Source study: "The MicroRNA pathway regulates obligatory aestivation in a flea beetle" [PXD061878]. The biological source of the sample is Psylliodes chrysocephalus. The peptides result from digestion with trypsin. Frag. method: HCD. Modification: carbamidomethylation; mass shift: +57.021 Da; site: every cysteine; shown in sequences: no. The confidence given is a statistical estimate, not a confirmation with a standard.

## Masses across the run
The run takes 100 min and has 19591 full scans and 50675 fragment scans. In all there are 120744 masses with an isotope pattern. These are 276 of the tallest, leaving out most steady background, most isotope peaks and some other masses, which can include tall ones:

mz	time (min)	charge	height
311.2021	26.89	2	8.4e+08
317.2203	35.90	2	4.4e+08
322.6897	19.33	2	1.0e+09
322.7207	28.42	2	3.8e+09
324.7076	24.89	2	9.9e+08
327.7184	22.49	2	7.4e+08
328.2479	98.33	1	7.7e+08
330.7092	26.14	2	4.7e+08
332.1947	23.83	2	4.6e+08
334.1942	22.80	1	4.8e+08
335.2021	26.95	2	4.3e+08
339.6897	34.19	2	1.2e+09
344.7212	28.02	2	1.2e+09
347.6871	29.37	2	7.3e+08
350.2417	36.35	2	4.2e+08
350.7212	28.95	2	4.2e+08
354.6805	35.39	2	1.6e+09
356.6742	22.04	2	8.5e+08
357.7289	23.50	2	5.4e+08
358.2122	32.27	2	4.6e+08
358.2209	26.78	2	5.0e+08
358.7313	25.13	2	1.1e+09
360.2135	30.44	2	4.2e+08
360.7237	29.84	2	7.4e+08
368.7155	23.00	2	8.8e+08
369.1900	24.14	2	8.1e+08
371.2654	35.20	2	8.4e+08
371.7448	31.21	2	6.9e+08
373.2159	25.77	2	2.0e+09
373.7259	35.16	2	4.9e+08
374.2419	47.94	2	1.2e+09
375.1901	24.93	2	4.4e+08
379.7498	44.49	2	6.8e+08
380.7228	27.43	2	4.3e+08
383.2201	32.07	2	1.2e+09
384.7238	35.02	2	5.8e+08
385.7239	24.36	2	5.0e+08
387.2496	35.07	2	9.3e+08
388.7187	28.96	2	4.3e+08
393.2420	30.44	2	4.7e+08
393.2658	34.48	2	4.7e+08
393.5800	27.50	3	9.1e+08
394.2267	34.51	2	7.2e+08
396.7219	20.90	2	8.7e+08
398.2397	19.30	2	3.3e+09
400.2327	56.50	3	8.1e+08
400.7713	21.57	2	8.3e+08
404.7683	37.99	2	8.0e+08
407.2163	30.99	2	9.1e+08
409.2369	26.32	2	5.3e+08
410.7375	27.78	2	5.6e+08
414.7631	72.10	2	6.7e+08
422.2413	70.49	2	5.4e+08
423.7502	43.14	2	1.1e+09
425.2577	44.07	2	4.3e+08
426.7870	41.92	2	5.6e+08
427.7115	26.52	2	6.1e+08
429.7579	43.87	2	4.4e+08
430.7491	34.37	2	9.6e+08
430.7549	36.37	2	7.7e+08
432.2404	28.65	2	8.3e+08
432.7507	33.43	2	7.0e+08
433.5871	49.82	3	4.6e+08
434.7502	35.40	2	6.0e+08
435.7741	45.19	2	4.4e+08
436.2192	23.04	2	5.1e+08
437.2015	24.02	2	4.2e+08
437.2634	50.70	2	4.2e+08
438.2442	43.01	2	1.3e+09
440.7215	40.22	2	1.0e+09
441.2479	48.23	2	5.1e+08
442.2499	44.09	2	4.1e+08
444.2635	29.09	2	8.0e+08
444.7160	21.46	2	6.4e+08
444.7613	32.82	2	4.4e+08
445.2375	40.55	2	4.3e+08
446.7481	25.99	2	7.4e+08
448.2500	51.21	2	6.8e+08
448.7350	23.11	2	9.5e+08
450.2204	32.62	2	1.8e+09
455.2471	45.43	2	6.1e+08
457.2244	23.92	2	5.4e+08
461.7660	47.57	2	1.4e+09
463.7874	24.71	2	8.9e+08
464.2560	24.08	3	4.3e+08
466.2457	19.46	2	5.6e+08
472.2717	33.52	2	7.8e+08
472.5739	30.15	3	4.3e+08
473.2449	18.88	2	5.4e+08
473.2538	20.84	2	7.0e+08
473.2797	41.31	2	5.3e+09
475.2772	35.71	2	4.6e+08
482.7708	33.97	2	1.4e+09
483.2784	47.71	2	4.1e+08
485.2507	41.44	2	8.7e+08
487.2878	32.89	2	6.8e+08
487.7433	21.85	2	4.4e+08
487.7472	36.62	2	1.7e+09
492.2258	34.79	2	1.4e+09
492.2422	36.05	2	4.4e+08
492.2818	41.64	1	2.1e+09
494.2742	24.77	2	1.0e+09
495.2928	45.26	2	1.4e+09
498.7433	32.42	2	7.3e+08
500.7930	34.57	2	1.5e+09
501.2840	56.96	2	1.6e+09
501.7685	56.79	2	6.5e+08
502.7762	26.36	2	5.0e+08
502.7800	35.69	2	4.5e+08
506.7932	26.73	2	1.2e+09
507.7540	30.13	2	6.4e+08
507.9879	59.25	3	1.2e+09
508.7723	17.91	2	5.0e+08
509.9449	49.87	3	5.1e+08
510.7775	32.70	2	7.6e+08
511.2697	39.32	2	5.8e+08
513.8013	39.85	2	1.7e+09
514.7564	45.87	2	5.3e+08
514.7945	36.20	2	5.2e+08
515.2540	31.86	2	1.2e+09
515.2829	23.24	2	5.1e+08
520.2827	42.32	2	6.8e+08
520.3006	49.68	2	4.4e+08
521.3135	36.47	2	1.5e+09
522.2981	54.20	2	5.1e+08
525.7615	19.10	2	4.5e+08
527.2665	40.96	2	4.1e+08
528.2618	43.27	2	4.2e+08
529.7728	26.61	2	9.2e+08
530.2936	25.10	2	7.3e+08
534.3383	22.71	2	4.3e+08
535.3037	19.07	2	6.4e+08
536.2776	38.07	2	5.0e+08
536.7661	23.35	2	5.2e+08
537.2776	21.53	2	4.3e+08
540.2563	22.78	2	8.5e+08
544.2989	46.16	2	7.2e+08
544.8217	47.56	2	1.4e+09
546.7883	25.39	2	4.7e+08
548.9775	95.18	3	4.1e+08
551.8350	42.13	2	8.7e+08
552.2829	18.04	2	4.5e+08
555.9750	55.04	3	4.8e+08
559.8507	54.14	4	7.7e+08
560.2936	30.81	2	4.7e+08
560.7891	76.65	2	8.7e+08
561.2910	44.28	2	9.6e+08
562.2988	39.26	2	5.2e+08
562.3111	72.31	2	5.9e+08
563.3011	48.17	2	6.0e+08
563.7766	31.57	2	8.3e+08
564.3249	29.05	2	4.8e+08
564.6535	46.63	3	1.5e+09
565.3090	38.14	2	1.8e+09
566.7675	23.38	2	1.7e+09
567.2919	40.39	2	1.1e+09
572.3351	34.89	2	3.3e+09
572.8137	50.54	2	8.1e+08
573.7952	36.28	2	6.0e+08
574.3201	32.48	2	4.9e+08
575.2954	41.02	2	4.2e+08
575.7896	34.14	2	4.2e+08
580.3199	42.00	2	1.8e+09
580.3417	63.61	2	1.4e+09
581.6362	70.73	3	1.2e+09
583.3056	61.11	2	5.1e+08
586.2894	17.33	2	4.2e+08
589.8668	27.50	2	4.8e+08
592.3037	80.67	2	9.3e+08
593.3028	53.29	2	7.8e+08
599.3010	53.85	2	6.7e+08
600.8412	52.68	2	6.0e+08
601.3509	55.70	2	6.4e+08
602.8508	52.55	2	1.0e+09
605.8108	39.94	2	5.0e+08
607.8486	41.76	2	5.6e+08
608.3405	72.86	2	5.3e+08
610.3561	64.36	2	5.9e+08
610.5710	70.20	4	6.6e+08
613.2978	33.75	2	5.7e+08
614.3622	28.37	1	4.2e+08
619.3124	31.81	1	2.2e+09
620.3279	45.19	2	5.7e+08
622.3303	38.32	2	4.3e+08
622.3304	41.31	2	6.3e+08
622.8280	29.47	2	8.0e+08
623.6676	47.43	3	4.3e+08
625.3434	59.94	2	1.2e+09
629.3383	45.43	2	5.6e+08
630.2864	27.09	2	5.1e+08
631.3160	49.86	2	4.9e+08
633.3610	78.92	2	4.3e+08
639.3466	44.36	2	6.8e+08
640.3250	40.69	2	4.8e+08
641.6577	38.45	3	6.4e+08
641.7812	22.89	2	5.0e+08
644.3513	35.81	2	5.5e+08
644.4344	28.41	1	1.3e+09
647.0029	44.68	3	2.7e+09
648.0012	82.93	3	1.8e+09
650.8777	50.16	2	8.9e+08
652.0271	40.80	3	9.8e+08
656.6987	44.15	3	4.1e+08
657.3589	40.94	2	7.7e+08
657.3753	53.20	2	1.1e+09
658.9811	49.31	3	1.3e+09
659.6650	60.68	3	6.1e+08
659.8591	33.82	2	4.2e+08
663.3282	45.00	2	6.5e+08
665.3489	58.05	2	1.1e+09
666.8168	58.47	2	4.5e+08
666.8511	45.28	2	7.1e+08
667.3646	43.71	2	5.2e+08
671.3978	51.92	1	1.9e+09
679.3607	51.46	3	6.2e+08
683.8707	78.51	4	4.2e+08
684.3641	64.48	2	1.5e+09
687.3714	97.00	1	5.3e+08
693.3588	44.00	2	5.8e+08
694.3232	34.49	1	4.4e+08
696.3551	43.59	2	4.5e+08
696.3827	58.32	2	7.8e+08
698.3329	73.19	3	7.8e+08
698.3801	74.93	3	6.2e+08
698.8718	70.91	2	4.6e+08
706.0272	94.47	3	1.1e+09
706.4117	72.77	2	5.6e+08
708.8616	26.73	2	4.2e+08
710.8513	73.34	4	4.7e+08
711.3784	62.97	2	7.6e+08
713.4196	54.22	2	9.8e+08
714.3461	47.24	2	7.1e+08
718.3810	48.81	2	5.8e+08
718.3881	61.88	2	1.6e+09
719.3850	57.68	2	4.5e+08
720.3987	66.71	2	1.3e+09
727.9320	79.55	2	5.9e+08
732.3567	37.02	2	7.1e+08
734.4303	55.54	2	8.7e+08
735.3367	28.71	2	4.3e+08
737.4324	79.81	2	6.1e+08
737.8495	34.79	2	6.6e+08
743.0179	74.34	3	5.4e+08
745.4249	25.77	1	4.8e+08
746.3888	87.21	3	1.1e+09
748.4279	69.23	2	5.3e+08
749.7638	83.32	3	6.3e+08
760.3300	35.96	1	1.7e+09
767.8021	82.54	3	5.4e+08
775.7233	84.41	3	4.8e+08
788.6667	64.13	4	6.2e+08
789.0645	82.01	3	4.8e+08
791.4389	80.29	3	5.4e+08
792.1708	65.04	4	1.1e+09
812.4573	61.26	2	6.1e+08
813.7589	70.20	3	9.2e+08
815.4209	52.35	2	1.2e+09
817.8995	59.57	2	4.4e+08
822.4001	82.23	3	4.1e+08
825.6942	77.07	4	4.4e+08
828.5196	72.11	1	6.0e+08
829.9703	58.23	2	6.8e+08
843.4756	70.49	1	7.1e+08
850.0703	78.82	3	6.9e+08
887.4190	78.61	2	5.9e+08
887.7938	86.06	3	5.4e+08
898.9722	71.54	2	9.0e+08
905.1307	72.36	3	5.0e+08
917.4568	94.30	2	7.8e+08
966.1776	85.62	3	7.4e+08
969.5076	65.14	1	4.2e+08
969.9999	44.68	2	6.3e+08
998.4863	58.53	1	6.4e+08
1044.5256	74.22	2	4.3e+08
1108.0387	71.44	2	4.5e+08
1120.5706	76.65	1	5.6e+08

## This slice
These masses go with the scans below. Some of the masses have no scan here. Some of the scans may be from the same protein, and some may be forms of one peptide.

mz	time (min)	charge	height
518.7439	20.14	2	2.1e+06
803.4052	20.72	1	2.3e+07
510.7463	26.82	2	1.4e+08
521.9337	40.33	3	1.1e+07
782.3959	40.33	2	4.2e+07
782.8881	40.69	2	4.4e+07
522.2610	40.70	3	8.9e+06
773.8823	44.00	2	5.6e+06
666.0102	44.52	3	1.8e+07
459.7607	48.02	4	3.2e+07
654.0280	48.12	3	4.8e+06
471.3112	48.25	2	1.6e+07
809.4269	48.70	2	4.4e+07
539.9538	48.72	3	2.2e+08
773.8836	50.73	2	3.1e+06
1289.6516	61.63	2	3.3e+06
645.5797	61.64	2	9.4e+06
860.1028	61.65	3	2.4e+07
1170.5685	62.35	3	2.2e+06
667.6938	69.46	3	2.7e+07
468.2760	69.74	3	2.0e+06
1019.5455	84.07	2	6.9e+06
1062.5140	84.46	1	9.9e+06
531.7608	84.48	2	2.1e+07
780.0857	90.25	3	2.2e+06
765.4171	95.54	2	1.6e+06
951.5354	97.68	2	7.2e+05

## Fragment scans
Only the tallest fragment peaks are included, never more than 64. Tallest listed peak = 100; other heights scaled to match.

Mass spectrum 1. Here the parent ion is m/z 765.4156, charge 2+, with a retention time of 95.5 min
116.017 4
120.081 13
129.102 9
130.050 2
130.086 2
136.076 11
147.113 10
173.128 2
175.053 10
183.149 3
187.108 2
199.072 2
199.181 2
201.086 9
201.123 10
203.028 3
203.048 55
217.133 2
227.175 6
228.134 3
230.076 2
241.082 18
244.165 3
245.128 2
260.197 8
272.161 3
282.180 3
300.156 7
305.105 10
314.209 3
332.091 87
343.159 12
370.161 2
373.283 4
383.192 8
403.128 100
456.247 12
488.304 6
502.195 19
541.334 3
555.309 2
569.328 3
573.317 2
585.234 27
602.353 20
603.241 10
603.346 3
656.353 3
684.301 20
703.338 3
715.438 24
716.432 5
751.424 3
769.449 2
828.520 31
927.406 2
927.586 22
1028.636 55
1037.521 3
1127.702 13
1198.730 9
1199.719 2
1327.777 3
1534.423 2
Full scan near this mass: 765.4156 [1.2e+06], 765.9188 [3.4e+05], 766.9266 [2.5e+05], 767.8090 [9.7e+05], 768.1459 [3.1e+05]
Candidate: (ac)-CEAVTVILNDILK 99%
Peak assignments: {"y1-H2O": 129.102, "y1-NH3": 130.086, "y1": 147.113, "internal-VT-CO": 173.128, "a1": 175.053, "internal-IL-CO": 199.181, "internal-EA": 201.086, "internal-VT": 201.123, "b1": 203.048, "internal-IL": 227.175, "internal-LN": 228.134, "internal-ND": 230.076, "y2": 260.197, "internal-AVT": 272.161, "internal-EAV": 300.156, "internal-TVI": 314.209, "b2": 332.091, "internal-LND": 343.159, "y3": 373.283, "b3": 403.128, "internal-ILND": 456.247, "y4": 488.304, "b4": 502.195, "b5-H2O": 585.234, "y5": 602.353, "b5": 603.241, "b6-H2O": 684.301, "y6": 715.438, "y7": 828.520, "y8": 927.586, "y9": 1028.636, "y10": 1127.702, "y11": 1198.730, "y12": 1327.777}

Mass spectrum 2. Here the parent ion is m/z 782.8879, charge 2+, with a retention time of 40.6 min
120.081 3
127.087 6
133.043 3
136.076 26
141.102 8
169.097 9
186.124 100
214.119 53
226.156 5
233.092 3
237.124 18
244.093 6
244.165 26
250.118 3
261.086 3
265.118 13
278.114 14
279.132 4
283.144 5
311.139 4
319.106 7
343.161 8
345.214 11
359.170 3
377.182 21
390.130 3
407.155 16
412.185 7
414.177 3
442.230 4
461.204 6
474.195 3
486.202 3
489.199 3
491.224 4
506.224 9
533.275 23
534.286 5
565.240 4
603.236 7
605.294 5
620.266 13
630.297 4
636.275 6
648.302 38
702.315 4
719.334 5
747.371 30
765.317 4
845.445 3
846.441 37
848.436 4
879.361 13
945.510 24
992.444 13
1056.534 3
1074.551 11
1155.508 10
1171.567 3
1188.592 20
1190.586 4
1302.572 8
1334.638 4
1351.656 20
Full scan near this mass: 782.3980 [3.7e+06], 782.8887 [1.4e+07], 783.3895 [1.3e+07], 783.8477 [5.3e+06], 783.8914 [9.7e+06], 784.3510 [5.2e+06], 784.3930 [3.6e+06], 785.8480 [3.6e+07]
Candidate: NVYNEVVVN(deam)GMTPK 99%
Peak assignments: {"immonium Y": 136.076, "a2": 186.124, "b2": 214.119, "y2-H2O": 226.156, "internal-NE": 244.093, "y2": 244.165, "internal-YN-CO": 250.118, "internal-YN": 278.114, "internal-NEV": 343.161, "y3": 345.214, "b3-H2O": 359.170, "b3": 377.182, "internal-YNE": 407.155, "internal-NEVV": 442.230, "b4-NH3": 474.195, "b4": 491.224, "internal-VYNE": 506.224, "y5": 533.275, "b5-NH3": 603.236, "b5": 620.266, "y6-H2O": 630.297, "y6": 648.302, "b6-NH3": 702.315, "b6": 719.334, "y7": 747.371, "y8": 846.441, "y9": 945.510, "y10-H2O": 1056.534, "y10": 1074.551, "y11-NH3": 1171.567, "y11": 1188.592, "y12-NH3": 1334.638, "y12": 1351.656}

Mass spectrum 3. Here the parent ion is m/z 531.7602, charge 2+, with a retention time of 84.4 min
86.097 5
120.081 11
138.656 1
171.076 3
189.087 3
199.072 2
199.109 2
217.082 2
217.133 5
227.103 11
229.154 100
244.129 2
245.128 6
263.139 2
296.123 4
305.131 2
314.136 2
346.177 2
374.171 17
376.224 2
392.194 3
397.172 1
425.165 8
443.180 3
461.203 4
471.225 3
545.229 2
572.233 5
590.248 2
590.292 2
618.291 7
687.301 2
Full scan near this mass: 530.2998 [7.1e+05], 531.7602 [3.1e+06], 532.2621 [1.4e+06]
Candidate: ESPEFPFPL 99%
Peak assignments: {"immonium L/I": 86.097, "immonium F": 120.081, "a2": 189.087, "b2-H2O": 199.072, "internal-PE-CO": 199.109, "b2": 217.082, "internal-FP-CO": 217.133, "internal-PE": 227.103, "y2": 229.154, "internal-FP": 245.128, "b3-H2O": 296.123, "b3": 314.136, "internal-PEF": 374.171, "y3": 376.224, "b4-H2O": 425.165, "b4": 443.180, "internal-SPEF": 461.203, "internal-PEFP": 471.225, "b5-H2O": 572.233, "b5": 590.248, "internal-PEFPF": 618.291, "b6": 687.301}

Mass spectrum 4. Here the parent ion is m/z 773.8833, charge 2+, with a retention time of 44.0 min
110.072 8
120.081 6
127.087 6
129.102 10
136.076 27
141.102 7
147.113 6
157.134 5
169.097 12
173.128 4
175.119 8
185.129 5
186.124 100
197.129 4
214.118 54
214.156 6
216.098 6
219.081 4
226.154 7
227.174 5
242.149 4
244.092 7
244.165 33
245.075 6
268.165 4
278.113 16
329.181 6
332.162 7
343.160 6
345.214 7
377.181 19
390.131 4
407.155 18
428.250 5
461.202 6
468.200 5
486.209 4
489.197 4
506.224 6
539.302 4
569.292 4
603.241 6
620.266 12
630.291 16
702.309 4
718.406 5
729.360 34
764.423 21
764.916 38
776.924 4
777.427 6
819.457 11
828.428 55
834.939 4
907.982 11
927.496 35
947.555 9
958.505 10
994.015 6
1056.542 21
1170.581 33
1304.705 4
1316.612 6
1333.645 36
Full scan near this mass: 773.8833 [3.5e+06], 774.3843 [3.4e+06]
Relative to scan 2, this peptide measures about 18.01 Da lighter. The peaks in common include that scan's b2, b3, b5, y2 and y3. Shifted by that mass: scan 2's y6 to 630.291, y7 to 729.360, y8 to 828.428, y9 to 927.496, y10 to 1056.542.
Candidate: NVYNEVVVN(-nh3)GMTPK 70%
Peak assignments: {"y1-H2O": 129.102, "immonium Y": 136.076, "y1": 147.113, "a2": 186.124, "b2": 214.118, "internal-NE-CO": 216.098, "y2-H2O": 226.154, "internal-NE": 244.092, "y2": 244.165, "internal-YN": 278.113, "internal-NEV": 343.160, "y3": 345.214, "b3": 377.181, "internal-YNE": 407.155, "internal-VYNE": 506.224, "b5-NH3": 603.241, "b5": 620.266, "y6": 630.291, "b6-NH3": 702.309, "y7": 729.360, "y8": 828.428, "y9": 927.496, "y10": 1056.542, "y11": 1170.581, "y12-NH3": 1316.612, "y12": 1333.645}

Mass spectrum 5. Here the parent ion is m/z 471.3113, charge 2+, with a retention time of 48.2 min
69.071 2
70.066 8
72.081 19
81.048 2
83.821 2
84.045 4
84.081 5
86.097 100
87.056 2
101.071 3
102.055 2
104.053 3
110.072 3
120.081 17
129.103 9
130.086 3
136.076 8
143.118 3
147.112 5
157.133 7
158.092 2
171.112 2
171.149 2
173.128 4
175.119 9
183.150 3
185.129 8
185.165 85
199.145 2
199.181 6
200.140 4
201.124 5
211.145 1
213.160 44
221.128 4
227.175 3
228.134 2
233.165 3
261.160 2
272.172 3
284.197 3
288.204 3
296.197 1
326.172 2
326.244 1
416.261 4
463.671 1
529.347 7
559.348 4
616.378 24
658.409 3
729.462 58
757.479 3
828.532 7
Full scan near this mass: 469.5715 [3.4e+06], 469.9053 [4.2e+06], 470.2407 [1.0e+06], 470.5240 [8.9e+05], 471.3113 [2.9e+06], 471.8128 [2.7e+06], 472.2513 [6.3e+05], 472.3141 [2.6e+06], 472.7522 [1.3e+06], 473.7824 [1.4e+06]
Candidate: IVLSLQLR 99%
Peak assignments: {"immonium V": 72.081, "immonium Q-NH3": 84.045, "immonium L/I": 86.097, "immonium Q": 101.071, "y1-NH3": 158.092, "internal-LS-CO": 173.128, "y1": 175.119, "a2": 185.165, "internal-LS": 201.124, "b2": 213.160, "y2": 288.204, "b3": 326.244, "y3": 416.261, "y4": 529.347, "y5": 616.378, "y6": 729.462, "y7": 828.532}

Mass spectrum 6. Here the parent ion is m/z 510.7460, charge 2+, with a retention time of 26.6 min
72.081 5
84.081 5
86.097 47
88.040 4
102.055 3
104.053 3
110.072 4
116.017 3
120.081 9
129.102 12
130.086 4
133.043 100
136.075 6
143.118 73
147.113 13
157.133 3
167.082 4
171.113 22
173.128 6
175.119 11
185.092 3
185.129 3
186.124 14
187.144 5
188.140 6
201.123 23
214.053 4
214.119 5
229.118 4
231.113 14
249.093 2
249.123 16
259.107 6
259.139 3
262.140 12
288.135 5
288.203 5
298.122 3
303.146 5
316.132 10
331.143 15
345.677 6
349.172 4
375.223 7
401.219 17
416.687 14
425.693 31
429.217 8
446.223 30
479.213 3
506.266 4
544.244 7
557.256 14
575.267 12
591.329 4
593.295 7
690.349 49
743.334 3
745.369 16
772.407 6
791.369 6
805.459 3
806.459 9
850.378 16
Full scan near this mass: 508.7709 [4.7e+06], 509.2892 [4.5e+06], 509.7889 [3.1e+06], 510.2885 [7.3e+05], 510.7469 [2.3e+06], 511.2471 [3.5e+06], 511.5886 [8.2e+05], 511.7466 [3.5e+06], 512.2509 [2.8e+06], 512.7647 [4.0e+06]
Candidate: GLCPSMIDK 99%
Peak assignments: {"immonium K-NH3": 84.081, "immonium L/I": 86.097, "immonium D": 88.040, "immonium M": 104.053, "y1-H2O": 129.102, "y1-NH3": 130.086, "immonium C(cam)": 133.043, "a2": 143.118, "y1": 147.113, "internal-PS-H2O": 167.082, "b2": 171.113, "internal-PS": 185.092, "internal-ID-CO": 201.123, "internal-ID": 229.118, "y2": 262.140, "internal-PSM-H2O": 298.122, "a3": 303.146, "internal-PSM": 316.132, "b3": 331.143, "y6^2+": 345.677, "y3": 375.223, "y7-H2O^2+": 416.687, "y7^2+": 425.693, "internal-PSMI": 429.217, "y4": 506.266, "internal-PSMID": 544.244, "y5": 593.295, "y6": 690.349, "y7": 850.378}
Probable second peptide in the scan: EFGIEPSDK, charge 2, m/z 511.25; its peaks: y3 349.172, y4 446.223, y5 575.267, y7 745.369

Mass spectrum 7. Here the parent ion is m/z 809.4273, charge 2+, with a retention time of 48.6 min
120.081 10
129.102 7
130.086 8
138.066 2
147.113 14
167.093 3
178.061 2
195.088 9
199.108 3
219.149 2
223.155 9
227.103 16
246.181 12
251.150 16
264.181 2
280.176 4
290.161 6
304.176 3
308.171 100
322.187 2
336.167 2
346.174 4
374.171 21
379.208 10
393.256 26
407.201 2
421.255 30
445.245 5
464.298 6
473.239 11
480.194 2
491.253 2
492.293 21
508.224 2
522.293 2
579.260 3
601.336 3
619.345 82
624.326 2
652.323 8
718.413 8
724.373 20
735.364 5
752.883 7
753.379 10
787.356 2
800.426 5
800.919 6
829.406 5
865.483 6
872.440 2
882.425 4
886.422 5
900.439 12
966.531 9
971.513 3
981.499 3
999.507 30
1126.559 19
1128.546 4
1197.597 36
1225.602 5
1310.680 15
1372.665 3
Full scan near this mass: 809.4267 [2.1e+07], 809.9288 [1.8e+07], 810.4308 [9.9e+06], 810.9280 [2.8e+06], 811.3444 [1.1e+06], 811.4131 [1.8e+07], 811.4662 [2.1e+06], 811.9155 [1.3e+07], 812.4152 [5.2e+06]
Candidate: IGHLACTFVPEFVK 99%
Peak assignments: {"immonium F": 120.081, "y1-H2O": 129.102, "y1-NH3": 130.086, "y1": 147.113, "internal-GH-CO": 167.093, "internal-GH": 195.088, "internal-PE-CO": 199.108, "internal-HL-CO": 223.155, "internal-PE": 227.103, "y2": 246.181, "internal-HL": 251.150, "a3": 280.176, "b3-H2O": 290.161, "b3": 308.171, "internal-HLA": 322.187, "internal-PEF": 374.171, "internal-GHLA": 379.208, "b4": 421.255, "internal-TFVP": 445.245, "a5": 464.298, "internal-FVPE": 473.239, "internal-ACTF": 480.194, "b9-H2O^2+": 491.253, "b5": 492.293, "internal-CTFV": 508.224, "y4": 522.293, "y5-H2O": 601.336, "y5": 619.345, "a6": 624.326, "b6": 652.323, "y6": 718.413, "y12^2+": 724.373, "b7-H2O": 735.364, "y13^2+": 752.883, "y13^2+ isotope": 753.379, "parent-H2O^2+": 800.426, "parent-NH3^2+": 800.919, "y7": 865.483, "a8": 872.440, "b8-H2O": 882.425, "b8": 900.439, "y8": 966.531, "a9": 971.513, "b9-H2O": 981.499, "b9": 999.507, "y9": 1126.559, "y10": 1197.597, "b11": 1225.602, "y11": 1310.680, "b12": 1372.665}

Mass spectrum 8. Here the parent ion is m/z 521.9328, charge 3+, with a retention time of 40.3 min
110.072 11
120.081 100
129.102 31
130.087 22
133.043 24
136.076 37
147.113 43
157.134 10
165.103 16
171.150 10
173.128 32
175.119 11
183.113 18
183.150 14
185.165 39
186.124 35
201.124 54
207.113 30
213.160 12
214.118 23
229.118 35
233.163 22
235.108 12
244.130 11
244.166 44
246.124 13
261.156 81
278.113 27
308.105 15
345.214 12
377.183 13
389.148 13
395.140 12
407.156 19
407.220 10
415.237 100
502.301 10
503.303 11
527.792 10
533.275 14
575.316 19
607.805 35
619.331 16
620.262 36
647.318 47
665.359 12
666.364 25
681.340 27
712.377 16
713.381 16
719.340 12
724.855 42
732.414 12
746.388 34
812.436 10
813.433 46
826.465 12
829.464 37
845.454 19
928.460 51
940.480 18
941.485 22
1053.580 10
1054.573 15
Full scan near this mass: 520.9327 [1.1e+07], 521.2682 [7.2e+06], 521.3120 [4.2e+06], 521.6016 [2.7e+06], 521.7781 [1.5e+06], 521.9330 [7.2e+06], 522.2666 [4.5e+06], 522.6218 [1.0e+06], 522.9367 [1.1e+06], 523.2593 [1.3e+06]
Against scan 2, the neutral mass is about 0.98 Da lighter. The peaks in common include that scan's b2, b3, b5, b6, y2, y3 and y5. Shifted by that mass: that scan's y6 to 647.318, y7 to 746.388, y8 to 845.454.
Candidate: NVYNEVVVNGMTPK 99%
Peak assignments: {"y1-H2O": 129.102, "y1-NH3": 130.087, "immonium Y": 136.076, "y1": 147.113, "a2": 186.124, "b2": 214.118, "y2": 244.166, "y3": 345.214, "b3": 377.183, "internal-YNE-H2O": 389.148, "internal-YNE": 407.156, "y5": 533.275, "b5": 620.262, "y6": 647.318, "b6": 719.340, "y7": 746.388, "y8": 845.454}

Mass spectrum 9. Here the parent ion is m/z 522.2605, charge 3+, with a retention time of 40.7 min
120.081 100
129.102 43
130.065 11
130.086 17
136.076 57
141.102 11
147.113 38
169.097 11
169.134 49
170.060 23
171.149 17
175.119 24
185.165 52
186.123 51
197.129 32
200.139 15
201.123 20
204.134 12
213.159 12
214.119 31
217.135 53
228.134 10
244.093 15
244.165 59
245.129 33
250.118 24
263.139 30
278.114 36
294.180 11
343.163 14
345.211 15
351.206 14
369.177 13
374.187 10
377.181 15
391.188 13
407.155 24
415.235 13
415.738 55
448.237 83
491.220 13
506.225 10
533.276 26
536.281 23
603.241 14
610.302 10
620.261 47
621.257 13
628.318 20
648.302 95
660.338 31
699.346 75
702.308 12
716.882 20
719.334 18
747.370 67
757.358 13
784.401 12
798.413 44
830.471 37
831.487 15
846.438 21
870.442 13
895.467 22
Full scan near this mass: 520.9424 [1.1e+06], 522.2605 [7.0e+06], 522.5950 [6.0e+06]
The same neutral mass as scan 2, at another charge and at about the same time. Shared peaks include that scan's b5, b6, y2, y3, y5, y6, y7 and y8.
Candidate: NVYNEVVVN(deam)GMTPK 99%
Peak assignments: {"y1-H2O": 129.102, "y1-NH3": 130.086, "immonium Y": 136.076, "y1": 147.113, "a2": 186.123, "b2": 214.119, "y2": 244.165, "internal-NEV": 343.163, "y3": 345.211, "y7^2+": 374.187, "b3": 377.181, "internal-YNE": 407.155, "b4": 491.220, "internal-VYNE": 506.225, "y5": 533.276, "b5-NH3": 603.241, "b5": 620.261, "y6": 648.302, "b6-NH3": 702.308, "b6": 719.334, "y7": 747.370, "y8": 846.438}

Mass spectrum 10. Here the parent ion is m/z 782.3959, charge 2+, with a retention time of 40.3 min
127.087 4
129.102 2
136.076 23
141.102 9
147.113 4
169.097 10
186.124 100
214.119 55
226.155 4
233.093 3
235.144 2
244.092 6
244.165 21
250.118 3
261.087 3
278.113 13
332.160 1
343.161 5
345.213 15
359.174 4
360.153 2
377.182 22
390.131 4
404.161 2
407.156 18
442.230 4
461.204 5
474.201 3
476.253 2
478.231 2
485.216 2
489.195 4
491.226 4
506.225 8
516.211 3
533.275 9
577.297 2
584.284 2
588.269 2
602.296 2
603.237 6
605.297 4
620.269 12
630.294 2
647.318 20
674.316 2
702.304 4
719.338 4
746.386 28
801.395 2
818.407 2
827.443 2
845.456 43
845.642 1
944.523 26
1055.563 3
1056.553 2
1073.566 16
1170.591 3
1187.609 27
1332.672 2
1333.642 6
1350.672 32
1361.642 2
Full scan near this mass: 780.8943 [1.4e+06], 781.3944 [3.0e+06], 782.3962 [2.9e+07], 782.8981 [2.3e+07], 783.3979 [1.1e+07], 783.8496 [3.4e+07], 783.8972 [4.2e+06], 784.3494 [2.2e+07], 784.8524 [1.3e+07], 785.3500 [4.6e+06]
Same neutral mass as scan 8, in a different charge state and at about the same time. Recurring here: scan 8's b6, y1, y2, y3, y5, y6, y7 and y8.
Candidate: NVYNEVVVNGMTPK 99%
Peak assignments: {"y1-H2O": 129.102, "immonium Y": 136.076, "y1": 147.113, "a2": 186.124, "b2": 214.119, "y2-H2O": 226.155, "internal-NE": 244.092, "y2": 244.165, "internal-YN-CO": 250.118, "internal-YN": 278.113, "internal-NEV": 343.161, "y3": 345.213, "b3-H2O": 359.174, "b3-NH3": 360.153, "b3": 377.182, "internal-NGMT": 404.161, "internal-YNE": 407.156, "internal-NEVV": 442.230, "b4-NH3": 474.201, "y4": 476.253, "b4": 491.226, "internal-VYNE": 506.225, "y5": 533.275, "b5-NH3": 603.237, "b5": 620.269, "y6-NH3": 630.294, "y6": 647.318, "b6-NH3": 702.304, "b6": 719.338, "y7": 746.386, "b7": 818.407, "y8-H2O": 827.443, "y8": 845.456, "y9": 944.523, "y10-H2O": 1055.563, "y10": 1073.566, "y11-NH3": 1170.591, "y11": 1187.609, "y12-H2O": 1332.672, "y12-NH3": 1333.642, "y12": 1350.672}

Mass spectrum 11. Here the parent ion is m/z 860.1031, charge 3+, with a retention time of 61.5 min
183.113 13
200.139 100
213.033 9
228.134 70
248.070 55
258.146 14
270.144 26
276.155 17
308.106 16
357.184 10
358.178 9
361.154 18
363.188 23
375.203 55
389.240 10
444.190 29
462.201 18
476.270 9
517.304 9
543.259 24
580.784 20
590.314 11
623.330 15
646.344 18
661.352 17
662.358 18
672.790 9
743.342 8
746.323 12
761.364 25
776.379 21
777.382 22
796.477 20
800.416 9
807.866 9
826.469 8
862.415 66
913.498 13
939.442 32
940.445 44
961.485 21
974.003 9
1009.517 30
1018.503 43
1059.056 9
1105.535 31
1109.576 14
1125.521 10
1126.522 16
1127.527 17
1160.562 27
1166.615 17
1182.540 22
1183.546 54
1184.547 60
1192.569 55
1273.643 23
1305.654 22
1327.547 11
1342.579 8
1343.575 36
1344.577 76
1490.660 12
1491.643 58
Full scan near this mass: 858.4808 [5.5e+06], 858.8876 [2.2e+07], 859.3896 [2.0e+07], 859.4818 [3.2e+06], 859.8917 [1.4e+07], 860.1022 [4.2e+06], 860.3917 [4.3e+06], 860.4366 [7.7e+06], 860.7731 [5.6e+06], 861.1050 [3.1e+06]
Candidate: SCLTVAEVGKDILSSGVTDEQIEK 99%
Peak assignments: {"b2": 248.070, "y2-H2O": 258.146, "y2": 276.155, "b3": 361.154, "y3": 389.240, "b4-H2O": 444.190, "b4": 462.201, "y4": 517.304, "b5-H2O": 543.259, "b11^2+": 580.784, "y5": 646.344, "b7-H2O": 743.342, "y7": 862.415, "y8": 961.485, "y18^2+": 974.003, "y19^2+": 1009.517, "y9": 1018.503, "y20^2+": 1059.056, "y10": 1105.535, "y21^2+": 1109.576, "b11": 1160.562, "y11": 1192.569, "b12": 1273.643, "y12": 1305.654}
Probable second peptide in the scan: NLFCGWYDANLSEK, charge 2, m/z 858.89; its peaks: b2 228.134, y3 363.188, b3 375.203, y4 476.270, y5 590.314, y6 661.352, y7 776.379, y8 939.442, y9 1125.521, y10 1182.540, y11 1342.579

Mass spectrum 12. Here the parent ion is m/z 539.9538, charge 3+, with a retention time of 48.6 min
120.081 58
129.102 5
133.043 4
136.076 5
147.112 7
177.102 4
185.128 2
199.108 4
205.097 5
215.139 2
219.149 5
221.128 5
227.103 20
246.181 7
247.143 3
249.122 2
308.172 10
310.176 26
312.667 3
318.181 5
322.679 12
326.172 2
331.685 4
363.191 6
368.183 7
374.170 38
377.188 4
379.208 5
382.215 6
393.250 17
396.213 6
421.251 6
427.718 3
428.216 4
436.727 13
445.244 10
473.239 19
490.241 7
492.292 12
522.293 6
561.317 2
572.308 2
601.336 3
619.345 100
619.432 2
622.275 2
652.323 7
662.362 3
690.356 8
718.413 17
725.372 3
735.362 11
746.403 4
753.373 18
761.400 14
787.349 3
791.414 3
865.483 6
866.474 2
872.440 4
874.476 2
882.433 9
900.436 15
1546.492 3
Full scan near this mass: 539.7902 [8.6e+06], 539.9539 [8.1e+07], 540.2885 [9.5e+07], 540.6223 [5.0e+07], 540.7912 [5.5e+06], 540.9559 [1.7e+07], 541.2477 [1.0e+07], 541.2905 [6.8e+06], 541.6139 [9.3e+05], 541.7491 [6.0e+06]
The same neutral mass as scan 7, in a different charge state and at about the same time. The peaks in common include scan 7's b6, b8, y1, y2, y4, y5, y6 and y7.
Candidate: IGHLACTFVPEFVK 99%
Peak assignments: {"immonium F": 120.081, "y1-H2O": 129.102, "immonium C(cam)": 133.043, "y1": 147.112, "internal-LA": 185.128, "internal-PE-CO": 199.108, "internal-FV-CO": 219.149, "internal-TF-CO": 221.128, "internal-PE": 227.103, "y2": 246.181, "internal-FV": 247.143, "internal-TF": 249.122, "b3": 308.172, "y5^2+": 310.176, "internal-VPE": 326.172, "b7-H2O^2+": 368.183, "internal-PEF": 374.170, "b7^2+": 377.188, "internal-GHLA": 379.208, "y3": 393.250, "b4": 421.251, "internal-TFVP": 445.244, "internal-FVPE": 473.239, "b5": 492.292, "y4": 522.293, "y5-H2O": 601.336, "y5": 619.345, "b6": 652.323, "y6": 718.413, "a7": 725.372, "b7-H2O": 735.362, "b7": 753.373, "y7": 865.483, "a8": 872.440, "b8-H2O": 882.433, "b8": 900.436}

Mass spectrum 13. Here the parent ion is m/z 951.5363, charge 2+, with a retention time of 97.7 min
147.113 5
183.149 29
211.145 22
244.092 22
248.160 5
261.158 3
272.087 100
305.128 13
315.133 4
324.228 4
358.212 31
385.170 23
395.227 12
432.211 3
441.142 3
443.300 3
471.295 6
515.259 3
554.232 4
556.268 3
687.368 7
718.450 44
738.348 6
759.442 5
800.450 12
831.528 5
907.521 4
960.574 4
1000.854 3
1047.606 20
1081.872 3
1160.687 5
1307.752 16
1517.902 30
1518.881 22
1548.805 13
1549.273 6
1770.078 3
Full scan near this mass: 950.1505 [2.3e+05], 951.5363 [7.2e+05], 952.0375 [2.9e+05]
Candidate: no confident match

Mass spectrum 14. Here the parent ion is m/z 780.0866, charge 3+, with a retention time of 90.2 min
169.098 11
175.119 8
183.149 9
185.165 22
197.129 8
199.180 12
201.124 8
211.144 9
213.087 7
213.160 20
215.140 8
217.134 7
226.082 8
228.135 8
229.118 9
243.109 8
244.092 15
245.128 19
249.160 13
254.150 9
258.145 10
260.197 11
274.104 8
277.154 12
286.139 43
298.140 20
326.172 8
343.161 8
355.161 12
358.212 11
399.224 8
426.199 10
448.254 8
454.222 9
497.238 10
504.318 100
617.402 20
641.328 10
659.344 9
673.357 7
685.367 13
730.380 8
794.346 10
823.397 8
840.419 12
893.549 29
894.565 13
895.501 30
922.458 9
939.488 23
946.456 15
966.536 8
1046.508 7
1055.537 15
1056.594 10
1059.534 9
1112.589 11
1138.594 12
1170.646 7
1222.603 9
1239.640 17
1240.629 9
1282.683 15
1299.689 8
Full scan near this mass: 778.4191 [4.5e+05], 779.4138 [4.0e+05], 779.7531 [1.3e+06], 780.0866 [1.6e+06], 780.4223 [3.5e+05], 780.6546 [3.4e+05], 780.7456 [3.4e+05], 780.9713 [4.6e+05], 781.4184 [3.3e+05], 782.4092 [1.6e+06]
Candidate: VADISMGLLTIYLDTAQDLQR selected as M+2 90%
Peak assignments: {"y1": 175.119, "a3": 258.145, "b3": 286.139, "b4": 399.224, "y5-H2O": 641.328, "y5": 659.344, "y6": 730.380, "y8": 946.456, "y9": 1059.534, "y10": 1222.603}

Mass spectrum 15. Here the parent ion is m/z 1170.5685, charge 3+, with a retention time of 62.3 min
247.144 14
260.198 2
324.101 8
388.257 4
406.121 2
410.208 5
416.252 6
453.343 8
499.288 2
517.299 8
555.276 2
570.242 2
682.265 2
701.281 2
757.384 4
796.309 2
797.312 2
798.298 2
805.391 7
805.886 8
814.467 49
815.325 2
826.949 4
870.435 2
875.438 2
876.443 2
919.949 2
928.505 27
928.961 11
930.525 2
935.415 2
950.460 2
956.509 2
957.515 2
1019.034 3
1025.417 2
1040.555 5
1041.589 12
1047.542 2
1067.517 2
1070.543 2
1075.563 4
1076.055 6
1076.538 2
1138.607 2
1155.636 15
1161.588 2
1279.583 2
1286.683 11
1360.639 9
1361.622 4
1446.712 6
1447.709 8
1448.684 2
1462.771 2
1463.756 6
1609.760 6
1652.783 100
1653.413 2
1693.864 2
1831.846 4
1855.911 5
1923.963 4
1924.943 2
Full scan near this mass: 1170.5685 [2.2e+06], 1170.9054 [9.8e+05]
Candidate: no confident match

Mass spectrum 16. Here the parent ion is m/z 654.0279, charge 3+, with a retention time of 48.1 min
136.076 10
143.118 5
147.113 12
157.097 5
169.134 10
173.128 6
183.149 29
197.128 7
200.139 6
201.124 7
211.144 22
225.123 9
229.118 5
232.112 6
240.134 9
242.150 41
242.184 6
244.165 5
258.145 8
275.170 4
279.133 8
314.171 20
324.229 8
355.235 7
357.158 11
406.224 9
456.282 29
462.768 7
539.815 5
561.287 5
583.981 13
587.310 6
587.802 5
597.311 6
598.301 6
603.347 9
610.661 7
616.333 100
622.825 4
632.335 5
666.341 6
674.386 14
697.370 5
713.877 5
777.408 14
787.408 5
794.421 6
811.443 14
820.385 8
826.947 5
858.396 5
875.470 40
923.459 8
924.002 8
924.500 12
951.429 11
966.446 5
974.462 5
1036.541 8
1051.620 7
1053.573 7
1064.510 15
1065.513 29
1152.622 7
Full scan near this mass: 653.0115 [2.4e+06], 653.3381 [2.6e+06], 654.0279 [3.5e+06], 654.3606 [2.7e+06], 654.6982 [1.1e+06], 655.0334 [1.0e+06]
Candidate: IPPVCLQVELHASLQQK 99%
Peak assignments: {"y1": 147.113, "a2": 183.149, "b2": 211.144, "y2-NH3": 258.145, "y2": 275.170, "internal-PVC": 357.158, "y7^2+": 406.224, "y8^2+": 462.768, "y15^3+": 583.981, "internal-PVCLQ": 598.301, "y5": 603.347, "y16^3+": 616.333, "y11-NH3^2+": 632.335, "y6": 674.386, "internal-PVCLQV": 697.370, "b13-H2O^2+": 713.877, "y13^2+": 777.408, "y7-NH3": 794.421, "y7": 811.443, "y14^2+": 826.947, "y15^2+": 875.470, "y16^2+": 924.002, "y16^2+ isotope": 924.500, "b9": 1036.541, "y9": 1053.573, "y10": 1152.622}
Probable second peptide in the scan: LQIMCVVEDAK, charge 2, m/z 653.33; its peaks: b2 242.150, b3 355.235, y5 561.287, y7 820.385, y8 951.429, y9 1064.510

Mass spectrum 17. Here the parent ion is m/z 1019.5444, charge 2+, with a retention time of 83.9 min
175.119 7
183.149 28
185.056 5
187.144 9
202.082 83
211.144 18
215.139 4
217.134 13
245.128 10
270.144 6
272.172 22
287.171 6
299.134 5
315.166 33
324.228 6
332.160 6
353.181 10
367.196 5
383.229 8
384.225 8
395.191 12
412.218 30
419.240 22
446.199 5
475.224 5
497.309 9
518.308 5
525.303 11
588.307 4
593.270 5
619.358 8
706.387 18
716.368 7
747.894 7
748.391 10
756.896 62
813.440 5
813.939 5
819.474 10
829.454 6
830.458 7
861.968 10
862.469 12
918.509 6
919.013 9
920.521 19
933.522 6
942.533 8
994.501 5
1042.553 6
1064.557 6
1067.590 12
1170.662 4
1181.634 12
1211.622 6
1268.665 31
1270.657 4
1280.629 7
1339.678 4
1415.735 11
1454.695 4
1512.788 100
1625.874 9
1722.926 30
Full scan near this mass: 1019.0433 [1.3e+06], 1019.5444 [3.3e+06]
Candidate: SNLPLPFSNFTLSTVFPR selected as M+1 99%
Peak assignments: {"y1": 175.119, "internal-LP-CO": 183.149, "b2-NH3": 185.056, "internal-TL-CO": 187.144, "b2": 202.082, "internal-LP": 211.144, "internal-TL": 215.139, "internal-PF-CO": 217.134, "internal-PF": 245.128, "y2": 272.172, "a3": 287.171, "b3": 315.166, "internal-LPL": 324.228, "internal-PFS": 332.160, "a4": 384.225, "b4-NH3": 395.191, "b4": 412.218, "y3": 419.240, "a5": 497.309, "y4": 518.308, "b5": 525.303, "internal-PFSNF": 593.270, "y5": 619.358, "y6": 706.387, "y13-H2O^2+": 747.894, "y13-NH3^2+": 748.391, "y13^2+": 756.896, "y14^2+": 813.440, "y14^2+ isotope": 813.939, "y7": 819.474, "y15^2+": 861.968, "y15^2+ isotope": 862.469, "y16^2+": 918.509, "y16^2+ isotope": 919.013, "y8": 920.521, "y9": 1067.590, "y10": 1181.634, "y11": 1268.665, "y12": 1415.735, "y13": 1512.788, "y14": 1625.874, "y15": 1722.926}

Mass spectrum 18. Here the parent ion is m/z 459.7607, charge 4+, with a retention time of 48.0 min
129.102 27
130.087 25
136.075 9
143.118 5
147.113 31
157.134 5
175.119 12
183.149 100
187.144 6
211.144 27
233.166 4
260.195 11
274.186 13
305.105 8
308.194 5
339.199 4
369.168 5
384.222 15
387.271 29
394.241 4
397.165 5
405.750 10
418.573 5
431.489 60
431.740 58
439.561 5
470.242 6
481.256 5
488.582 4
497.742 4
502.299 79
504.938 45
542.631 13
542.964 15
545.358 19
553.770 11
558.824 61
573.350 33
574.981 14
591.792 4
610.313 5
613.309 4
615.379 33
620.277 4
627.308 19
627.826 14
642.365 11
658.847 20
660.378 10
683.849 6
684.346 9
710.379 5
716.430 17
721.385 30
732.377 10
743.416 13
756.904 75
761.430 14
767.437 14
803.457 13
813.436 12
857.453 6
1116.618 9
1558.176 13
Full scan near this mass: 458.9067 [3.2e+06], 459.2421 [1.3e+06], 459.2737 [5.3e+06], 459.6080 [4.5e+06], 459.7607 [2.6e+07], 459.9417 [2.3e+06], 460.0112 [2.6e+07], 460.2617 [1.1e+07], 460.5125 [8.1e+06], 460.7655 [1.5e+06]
Candidate: LPIAGMHPDRVELFIK 99%
Peak assignments: {"y1-H2O": 129.102, "y1-NH3": 130.087, "y1": 147.113, "a2": 183.149, "b2": 211.144, "y2": 260.195, "internal-AGMH": 397.165, "y10^3+": 418.573, "y15^4+": 431.489, "y15^4+ isotope": 431.740, "b12^3+": 439.561, "internal-PIAGM": 470.242, "y12^3+": 481.256, "y13^3+": 504.938, "y14^3+": 542.631, "y14^3+ isotope": 542.964, "y9^2+": 558.824, "y15^3+": 574.981, "b12^2+": 658.847, "internal-PDRVEL": 710.379, "y12^2+": 721.385, "y13^2+": 756.904, "y14^2+": 813.436}
Probable second peptide in the scan: RVFGISTLDIVR, charge 3, m/z 459.27; its peaks: y1 175.119, y2 274.186, y3 387.271, y4 502.299, b5 573.350, y5 615.379, b6 660.378, y6 716.430, b7 761.430, y7 803.457

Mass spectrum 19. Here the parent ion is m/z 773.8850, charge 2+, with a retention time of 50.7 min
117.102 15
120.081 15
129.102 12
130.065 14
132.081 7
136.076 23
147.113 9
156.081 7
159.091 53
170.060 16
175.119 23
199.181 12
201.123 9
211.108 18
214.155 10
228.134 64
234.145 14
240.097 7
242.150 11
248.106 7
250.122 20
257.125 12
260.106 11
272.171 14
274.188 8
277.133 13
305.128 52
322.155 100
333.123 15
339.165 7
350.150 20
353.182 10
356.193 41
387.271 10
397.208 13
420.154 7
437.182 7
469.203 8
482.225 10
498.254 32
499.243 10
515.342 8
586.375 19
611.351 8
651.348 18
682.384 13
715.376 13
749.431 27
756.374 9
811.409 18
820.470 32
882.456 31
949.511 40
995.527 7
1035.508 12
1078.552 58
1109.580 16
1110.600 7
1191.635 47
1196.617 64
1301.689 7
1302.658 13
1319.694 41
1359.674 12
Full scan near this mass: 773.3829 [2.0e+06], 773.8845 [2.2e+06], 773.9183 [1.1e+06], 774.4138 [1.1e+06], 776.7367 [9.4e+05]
Candidate: WYSGGIAEAITYSK selected as M+1 99%
Peak assignments: {"y1-H2O": 129.102, "immonium Y": 136.076, "y1": 147.113, "immonium W": 159.091, "internal-GGI": 228.134, "y2": 234.145, "internal-GIA": 242.150, "a2": 322.155, "b2": 350.150, "y3": 397.208, "b3": 437.182, "y4": 498.254, "y6": 682.384, "y7": 811.409, "y8": 882.456, "y9": 995.527, "y11": 1109.580, "y12": 1196.617, "y13": 1359.674}

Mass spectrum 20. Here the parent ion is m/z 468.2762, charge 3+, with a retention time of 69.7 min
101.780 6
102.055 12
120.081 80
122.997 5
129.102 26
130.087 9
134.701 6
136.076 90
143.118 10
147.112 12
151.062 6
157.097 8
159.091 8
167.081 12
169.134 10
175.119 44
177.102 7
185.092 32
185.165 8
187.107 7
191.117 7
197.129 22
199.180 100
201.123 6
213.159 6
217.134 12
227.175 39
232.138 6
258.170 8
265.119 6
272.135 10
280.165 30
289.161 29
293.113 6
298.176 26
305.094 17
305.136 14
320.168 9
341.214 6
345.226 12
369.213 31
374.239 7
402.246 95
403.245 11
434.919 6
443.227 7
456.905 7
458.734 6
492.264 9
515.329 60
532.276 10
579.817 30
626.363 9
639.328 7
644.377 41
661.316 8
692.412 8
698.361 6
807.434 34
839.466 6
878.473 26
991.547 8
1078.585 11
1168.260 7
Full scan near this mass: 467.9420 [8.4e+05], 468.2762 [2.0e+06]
Candidate: LLPSLAYEILNR selected as M+1 99%
Peak assignments: {"immonium E": 102.055, "immonium Y": 136.076, "internal-PS-CO": 157.097, "internal-PS-H2O": 167.081, "y1": 175.119, "internal-PS": 185.092, "a2": 199.180, "internal-SL": 201.123, "b2": 227.175, "y4^2+": 258.170, "internal-YE-CO": 265.119, "y2-NH3": 272.135, "internal-LPS-H2O": 280.165, "y2": 289.161, "internal-YE": 293.113, "internal-LPS": 298.176, "internal-PSLA": 369.213, "y3": 402.246, "y4": 515.329, "internal-PSLAY": 532.276, "y10-NH3^2+": 579.817, "y5-H2O": 626.363, "y5": 644.377, "internal-PSLAYE": 661.316, "y6": 807.434, "y7": 878.473, "y8": 991.547, "y9": 1078.585}

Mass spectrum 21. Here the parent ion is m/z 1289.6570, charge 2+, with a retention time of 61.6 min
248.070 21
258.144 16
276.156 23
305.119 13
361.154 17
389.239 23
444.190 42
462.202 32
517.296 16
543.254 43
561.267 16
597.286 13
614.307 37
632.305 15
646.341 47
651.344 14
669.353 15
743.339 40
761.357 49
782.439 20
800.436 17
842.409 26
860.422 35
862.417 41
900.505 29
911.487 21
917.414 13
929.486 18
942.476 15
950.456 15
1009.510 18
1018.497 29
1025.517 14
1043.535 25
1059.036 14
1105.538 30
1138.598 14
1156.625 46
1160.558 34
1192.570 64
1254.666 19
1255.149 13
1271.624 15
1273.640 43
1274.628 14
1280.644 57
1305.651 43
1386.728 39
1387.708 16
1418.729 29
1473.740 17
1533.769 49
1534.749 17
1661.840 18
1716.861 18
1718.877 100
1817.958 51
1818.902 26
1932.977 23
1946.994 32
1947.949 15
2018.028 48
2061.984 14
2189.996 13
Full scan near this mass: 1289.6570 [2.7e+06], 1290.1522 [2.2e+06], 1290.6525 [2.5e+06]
Same neutral mass as scan 11, in a different charge state and at about the same time. Recurring here: that scan's y5, y7, y9, y10, y11, y12, y19^2+ and y20^2+.
Candidate: SCLTVAEVGKDILSSGVTDEQIEK 90%
Peak assignments: {"b2": 248.070, "y2-H2O": 258.144, "y2": 276.156, "b3": 361.154, "y3": 389.239, "b4-H2O": 444.190, "b4": 462.202, "y4": 517.296, "b5-H2O": 543.254, "b5": 561.267, "b6-H2O": 614.307, "b6": 632.305, "y5": 646.341, "b7-H2O": 743.339, "b7": 761.357, "b8-H2O": 842.409, "b8": 860.422, "y7": 862.417, "y19^2+": 1009.510, "y9": 1018.497, "y20^2+": 1059.036, "y10": 1105.538, "b11": 1160.558, "y11": 1192.570, "b12": 1273.640, "parent-H2O^2+": 1280.644, "y12": 1305.651, "b13": 1386.728, "y13": 1418.729, "b14": 1473.740, "y14": 1533.769, "y15": 1661.840, "b17": 1716.861, "y16": 1718.877, "b18": 1817.958, "b19": 1932.977, "y18": 1946.994, "y19": 2018.028, "b20": 2061.984}

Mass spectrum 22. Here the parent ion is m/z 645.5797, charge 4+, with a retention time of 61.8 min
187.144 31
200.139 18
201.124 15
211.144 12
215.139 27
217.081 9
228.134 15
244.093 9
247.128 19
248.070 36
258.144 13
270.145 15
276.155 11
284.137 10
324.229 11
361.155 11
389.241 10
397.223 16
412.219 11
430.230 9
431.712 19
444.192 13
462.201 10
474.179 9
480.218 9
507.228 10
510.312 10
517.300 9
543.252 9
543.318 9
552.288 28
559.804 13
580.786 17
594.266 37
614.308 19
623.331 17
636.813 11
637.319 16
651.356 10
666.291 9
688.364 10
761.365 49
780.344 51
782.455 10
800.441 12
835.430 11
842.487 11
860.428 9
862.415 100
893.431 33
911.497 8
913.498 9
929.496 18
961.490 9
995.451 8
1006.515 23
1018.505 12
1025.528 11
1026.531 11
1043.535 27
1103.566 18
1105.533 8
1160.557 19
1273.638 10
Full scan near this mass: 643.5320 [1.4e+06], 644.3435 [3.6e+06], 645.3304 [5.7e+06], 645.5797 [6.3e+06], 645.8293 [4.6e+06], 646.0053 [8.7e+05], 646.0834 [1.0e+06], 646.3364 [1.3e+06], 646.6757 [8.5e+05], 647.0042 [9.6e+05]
Candidate: SCLTVAEVGKDILSSGVTDEQIEK selected as M+1 99%
Peak assignments: {"b2": 248.070, "y2-H2O": 258.144, "y2": 276.155, "b3": 361.155, "y3": 389.241, "y7^2+": 431.712, "b4-H2O": 444.192, "b4": 462.201, "y4": 517.300, "b5-H2O": 543.252, "b11^2+": 580.786, "b6-H2O": 614.308, "b12^2+": 637.319, "y6": 761.365, "b8": 860.428, "y7": 862.415, "y8": 961.490, "y9": 1018.505, "y10": 1105.533, "b11": 1160.557, "b12": 1273.638}

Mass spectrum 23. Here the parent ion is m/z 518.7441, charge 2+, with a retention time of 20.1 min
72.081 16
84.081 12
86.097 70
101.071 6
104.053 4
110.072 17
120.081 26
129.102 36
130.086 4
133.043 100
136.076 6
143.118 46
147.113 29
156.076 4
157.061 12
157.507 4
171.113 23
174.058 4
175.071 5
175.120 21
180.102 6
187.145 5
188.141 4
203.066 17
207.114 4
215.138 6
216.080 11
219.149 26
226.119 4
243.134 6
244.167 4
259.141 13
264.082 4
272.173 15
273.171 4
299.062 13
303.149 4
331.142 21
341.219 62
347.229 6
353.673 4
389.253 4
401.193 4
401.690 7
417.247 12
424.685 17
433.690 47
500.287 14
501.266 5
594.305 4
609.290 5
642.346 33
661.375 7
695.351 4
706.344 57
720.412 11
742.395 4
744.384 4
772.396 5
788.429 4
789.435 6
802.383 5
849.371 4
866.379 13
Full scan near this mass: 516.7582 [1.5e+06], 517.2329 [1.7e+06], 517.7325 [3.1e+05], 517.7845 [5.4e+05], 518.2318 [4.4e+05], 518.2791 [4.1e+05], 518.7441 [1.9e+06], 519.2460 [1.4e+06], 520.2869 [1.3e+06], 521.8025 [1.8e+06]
Against scan 6, this peptide measures about 16.00 Da heavier. Recurring here: scan 6's b2, b3 and y1. Moved by the same mass, divided by the ion's charge: scan 6's y5 to 609.290, y6 to 706.344, y6^2+ to 353.673, y7 to 866.379, y7^2+ to 433.690.
Candidate: GLCPSM(ox)IDK 95%
Peak assignments: {"immonium K-NH3": 84.081, "immonium L/I": 86.097, "immonium M": 104.053, "y1-H2O": 129.102, "y1-NH3": 130.086, "immonium C(cam)": 133.043, "a2": 143.118, "y1": 147.113, "b2": 171.113, "a3": 303.149, "b3": 331.142, "y6^2+": 353.673, "y7-CH4SO^2+": 401.690, "y7-H2O^2+": 424.685, "y7^2+": 433.690, "y5": 609.290, "y6-CH4SO": 642.346, "y6": 706.344, "y7": 866.379}

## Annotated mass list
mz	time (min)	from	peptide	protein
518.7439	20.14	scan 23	GLCPSM(ox)IDK	Saposin B-type domain-containing protein (A0A9P0G9Q4)
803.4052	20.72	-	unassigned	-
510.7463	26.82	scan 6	GLCPSMIDK	Saposin B-type domain-containing protein (A0A9P0G9Q4)
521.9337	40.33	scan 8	NVYNEVVVNGMTPK	Saposin B-type domain-containing protein (A0A9P0G9Q4)
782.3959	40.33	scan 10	NVYNEVVVNGMTPK	Saposin B-type domain-containing protein (A0A9P0G9Q4)
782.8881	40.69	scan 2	NVYNEVVVN(deam)GMTPK	Saposin B-type domain-containing protein (A0A9P0G9Q4)
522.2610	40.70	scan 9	NVYNEVVVN(deam)GMTPK	Saposin B-type domain-containing protein (A0A9P0G9Q4)
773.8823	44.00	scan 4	NVYNEVVVN(-nh3)GMTPK (uncertain)	Saposin B-type domain-containing protein (A0A9P0G9Q4), if the peptide is right
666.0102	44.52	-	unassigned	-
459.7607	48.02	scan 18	LPIAGMHPDRVELFIK	NADP-dependent oxidoreductase domain-containing protein (A0A9P0G968)
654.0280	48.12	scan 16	IPPVCLQVELHASLQQK	NADP-dependent oxidoreductase domain-containing protein (A0A9P0G968)
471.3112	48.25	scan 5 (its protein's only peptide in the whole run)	IVLSLQLR	C2 domain-containing protein (A0A9P0G3D0) (rests on one peptide)
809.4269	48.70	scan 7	IGHLACTFVPEFVK	Saposin B-type domain-containing protein (A0A9P0G9Q4)
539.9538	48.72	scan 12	IGHLACTFVPEFVK	Saposin B-type domain-containing protein (A0A9P0G9Q4)
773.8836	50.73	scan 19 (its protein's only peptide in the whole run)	WYSGGIAEAITYSK selected as M+1	UBX domain-containing protein 4 (A0A9P0GF24) (rests on one peptide)
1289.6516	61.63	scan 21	SCLTVAEVGKDILSSGVTDEQIEK	Saposin B-type domain-containing protein (A0A9P0G9Q4)
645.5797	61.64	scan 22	SCLTVAEVGKDILSSGVTDEQIEK selected as M+1	Saposin B-type domain-containing protein (A0A9P0G9Q4)
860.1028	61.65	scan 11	SCLTVAEVGKDILSSGVTDEQIEK	Saposin B-type domain-containing protein (A0A9P0G9Q4)
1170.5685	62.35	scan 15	unassigned	-
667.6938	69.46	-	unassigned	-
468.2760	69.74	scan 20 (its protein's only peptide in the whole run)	LLPSLAYEILNR selected as M+1	Phospholipid/glycerol acyltransferase domain-containing protein (A0A9P0D4U9) (rests on one peptide)
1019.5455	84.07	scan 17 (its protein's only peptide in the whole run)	SNLPLPFSNFTLSTVFPR selected as M+1	UBX domain-containing protein 4 (A0A9P0GF24) (rests on one peptide)
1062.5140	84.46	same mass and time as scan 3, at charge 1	ESPEFPFPL	NADP-dependent oxidoreductase domain-containing protein (A0A9P0G968)
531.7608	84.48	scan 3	ESPEFPFPL	NADP-dependent oxidoreductase domain-containing protein (A0A9P0G968)
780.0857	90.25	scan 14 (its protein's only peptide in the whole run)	VADISMGLLTIYLDTAQDLQR selected as M+2	C2 domain-containing protein (A0A9P0G3D0) (rests on one peptide)
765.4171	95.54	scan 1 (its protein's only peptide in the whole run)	(ac)-CEAVTVILNDILK	Mediator of RNA polymerase II transcription subunit 23 (A0A9P0G7M5) (rests on one peptide)
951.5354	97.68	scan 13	unassigned	-

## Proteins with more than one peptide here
- Scans 2, 6, 7, 8, 9, 10, 11, 12, 21, 22 and 23: 4 peptides of Saposin B-type domain-containing protein (PSYICH_LOCUS3014, A0A9P0G9Q4). These scans cover residues 27-73 and 77-90 of its 99 residues. Scan 4 may belong here too.
- Scans 3, 16 and 18: 3 peptides of NADP-dependent oxidoreductase domain-containing protein (PSYICH_LOCUS2751, A0A9P0G968). These scans cover residues 82-97, 177-193 and 317-325 of its 325 residues.
- Scans 5 and 14: 2 peptides of C2 domain-containing protein (PSYICH_LOCUS788, A0A9P0G3D0). These scans cover residues 434-454 and 547-554 of its 810 residues.
- Scans 17 and 19: 2 peptides of UBX domain-containing protein 4 (PSYICH_LOCUS11067, A0A9P0GF24). These scans cover residues 3-16 and 374-391 of its 523 residues.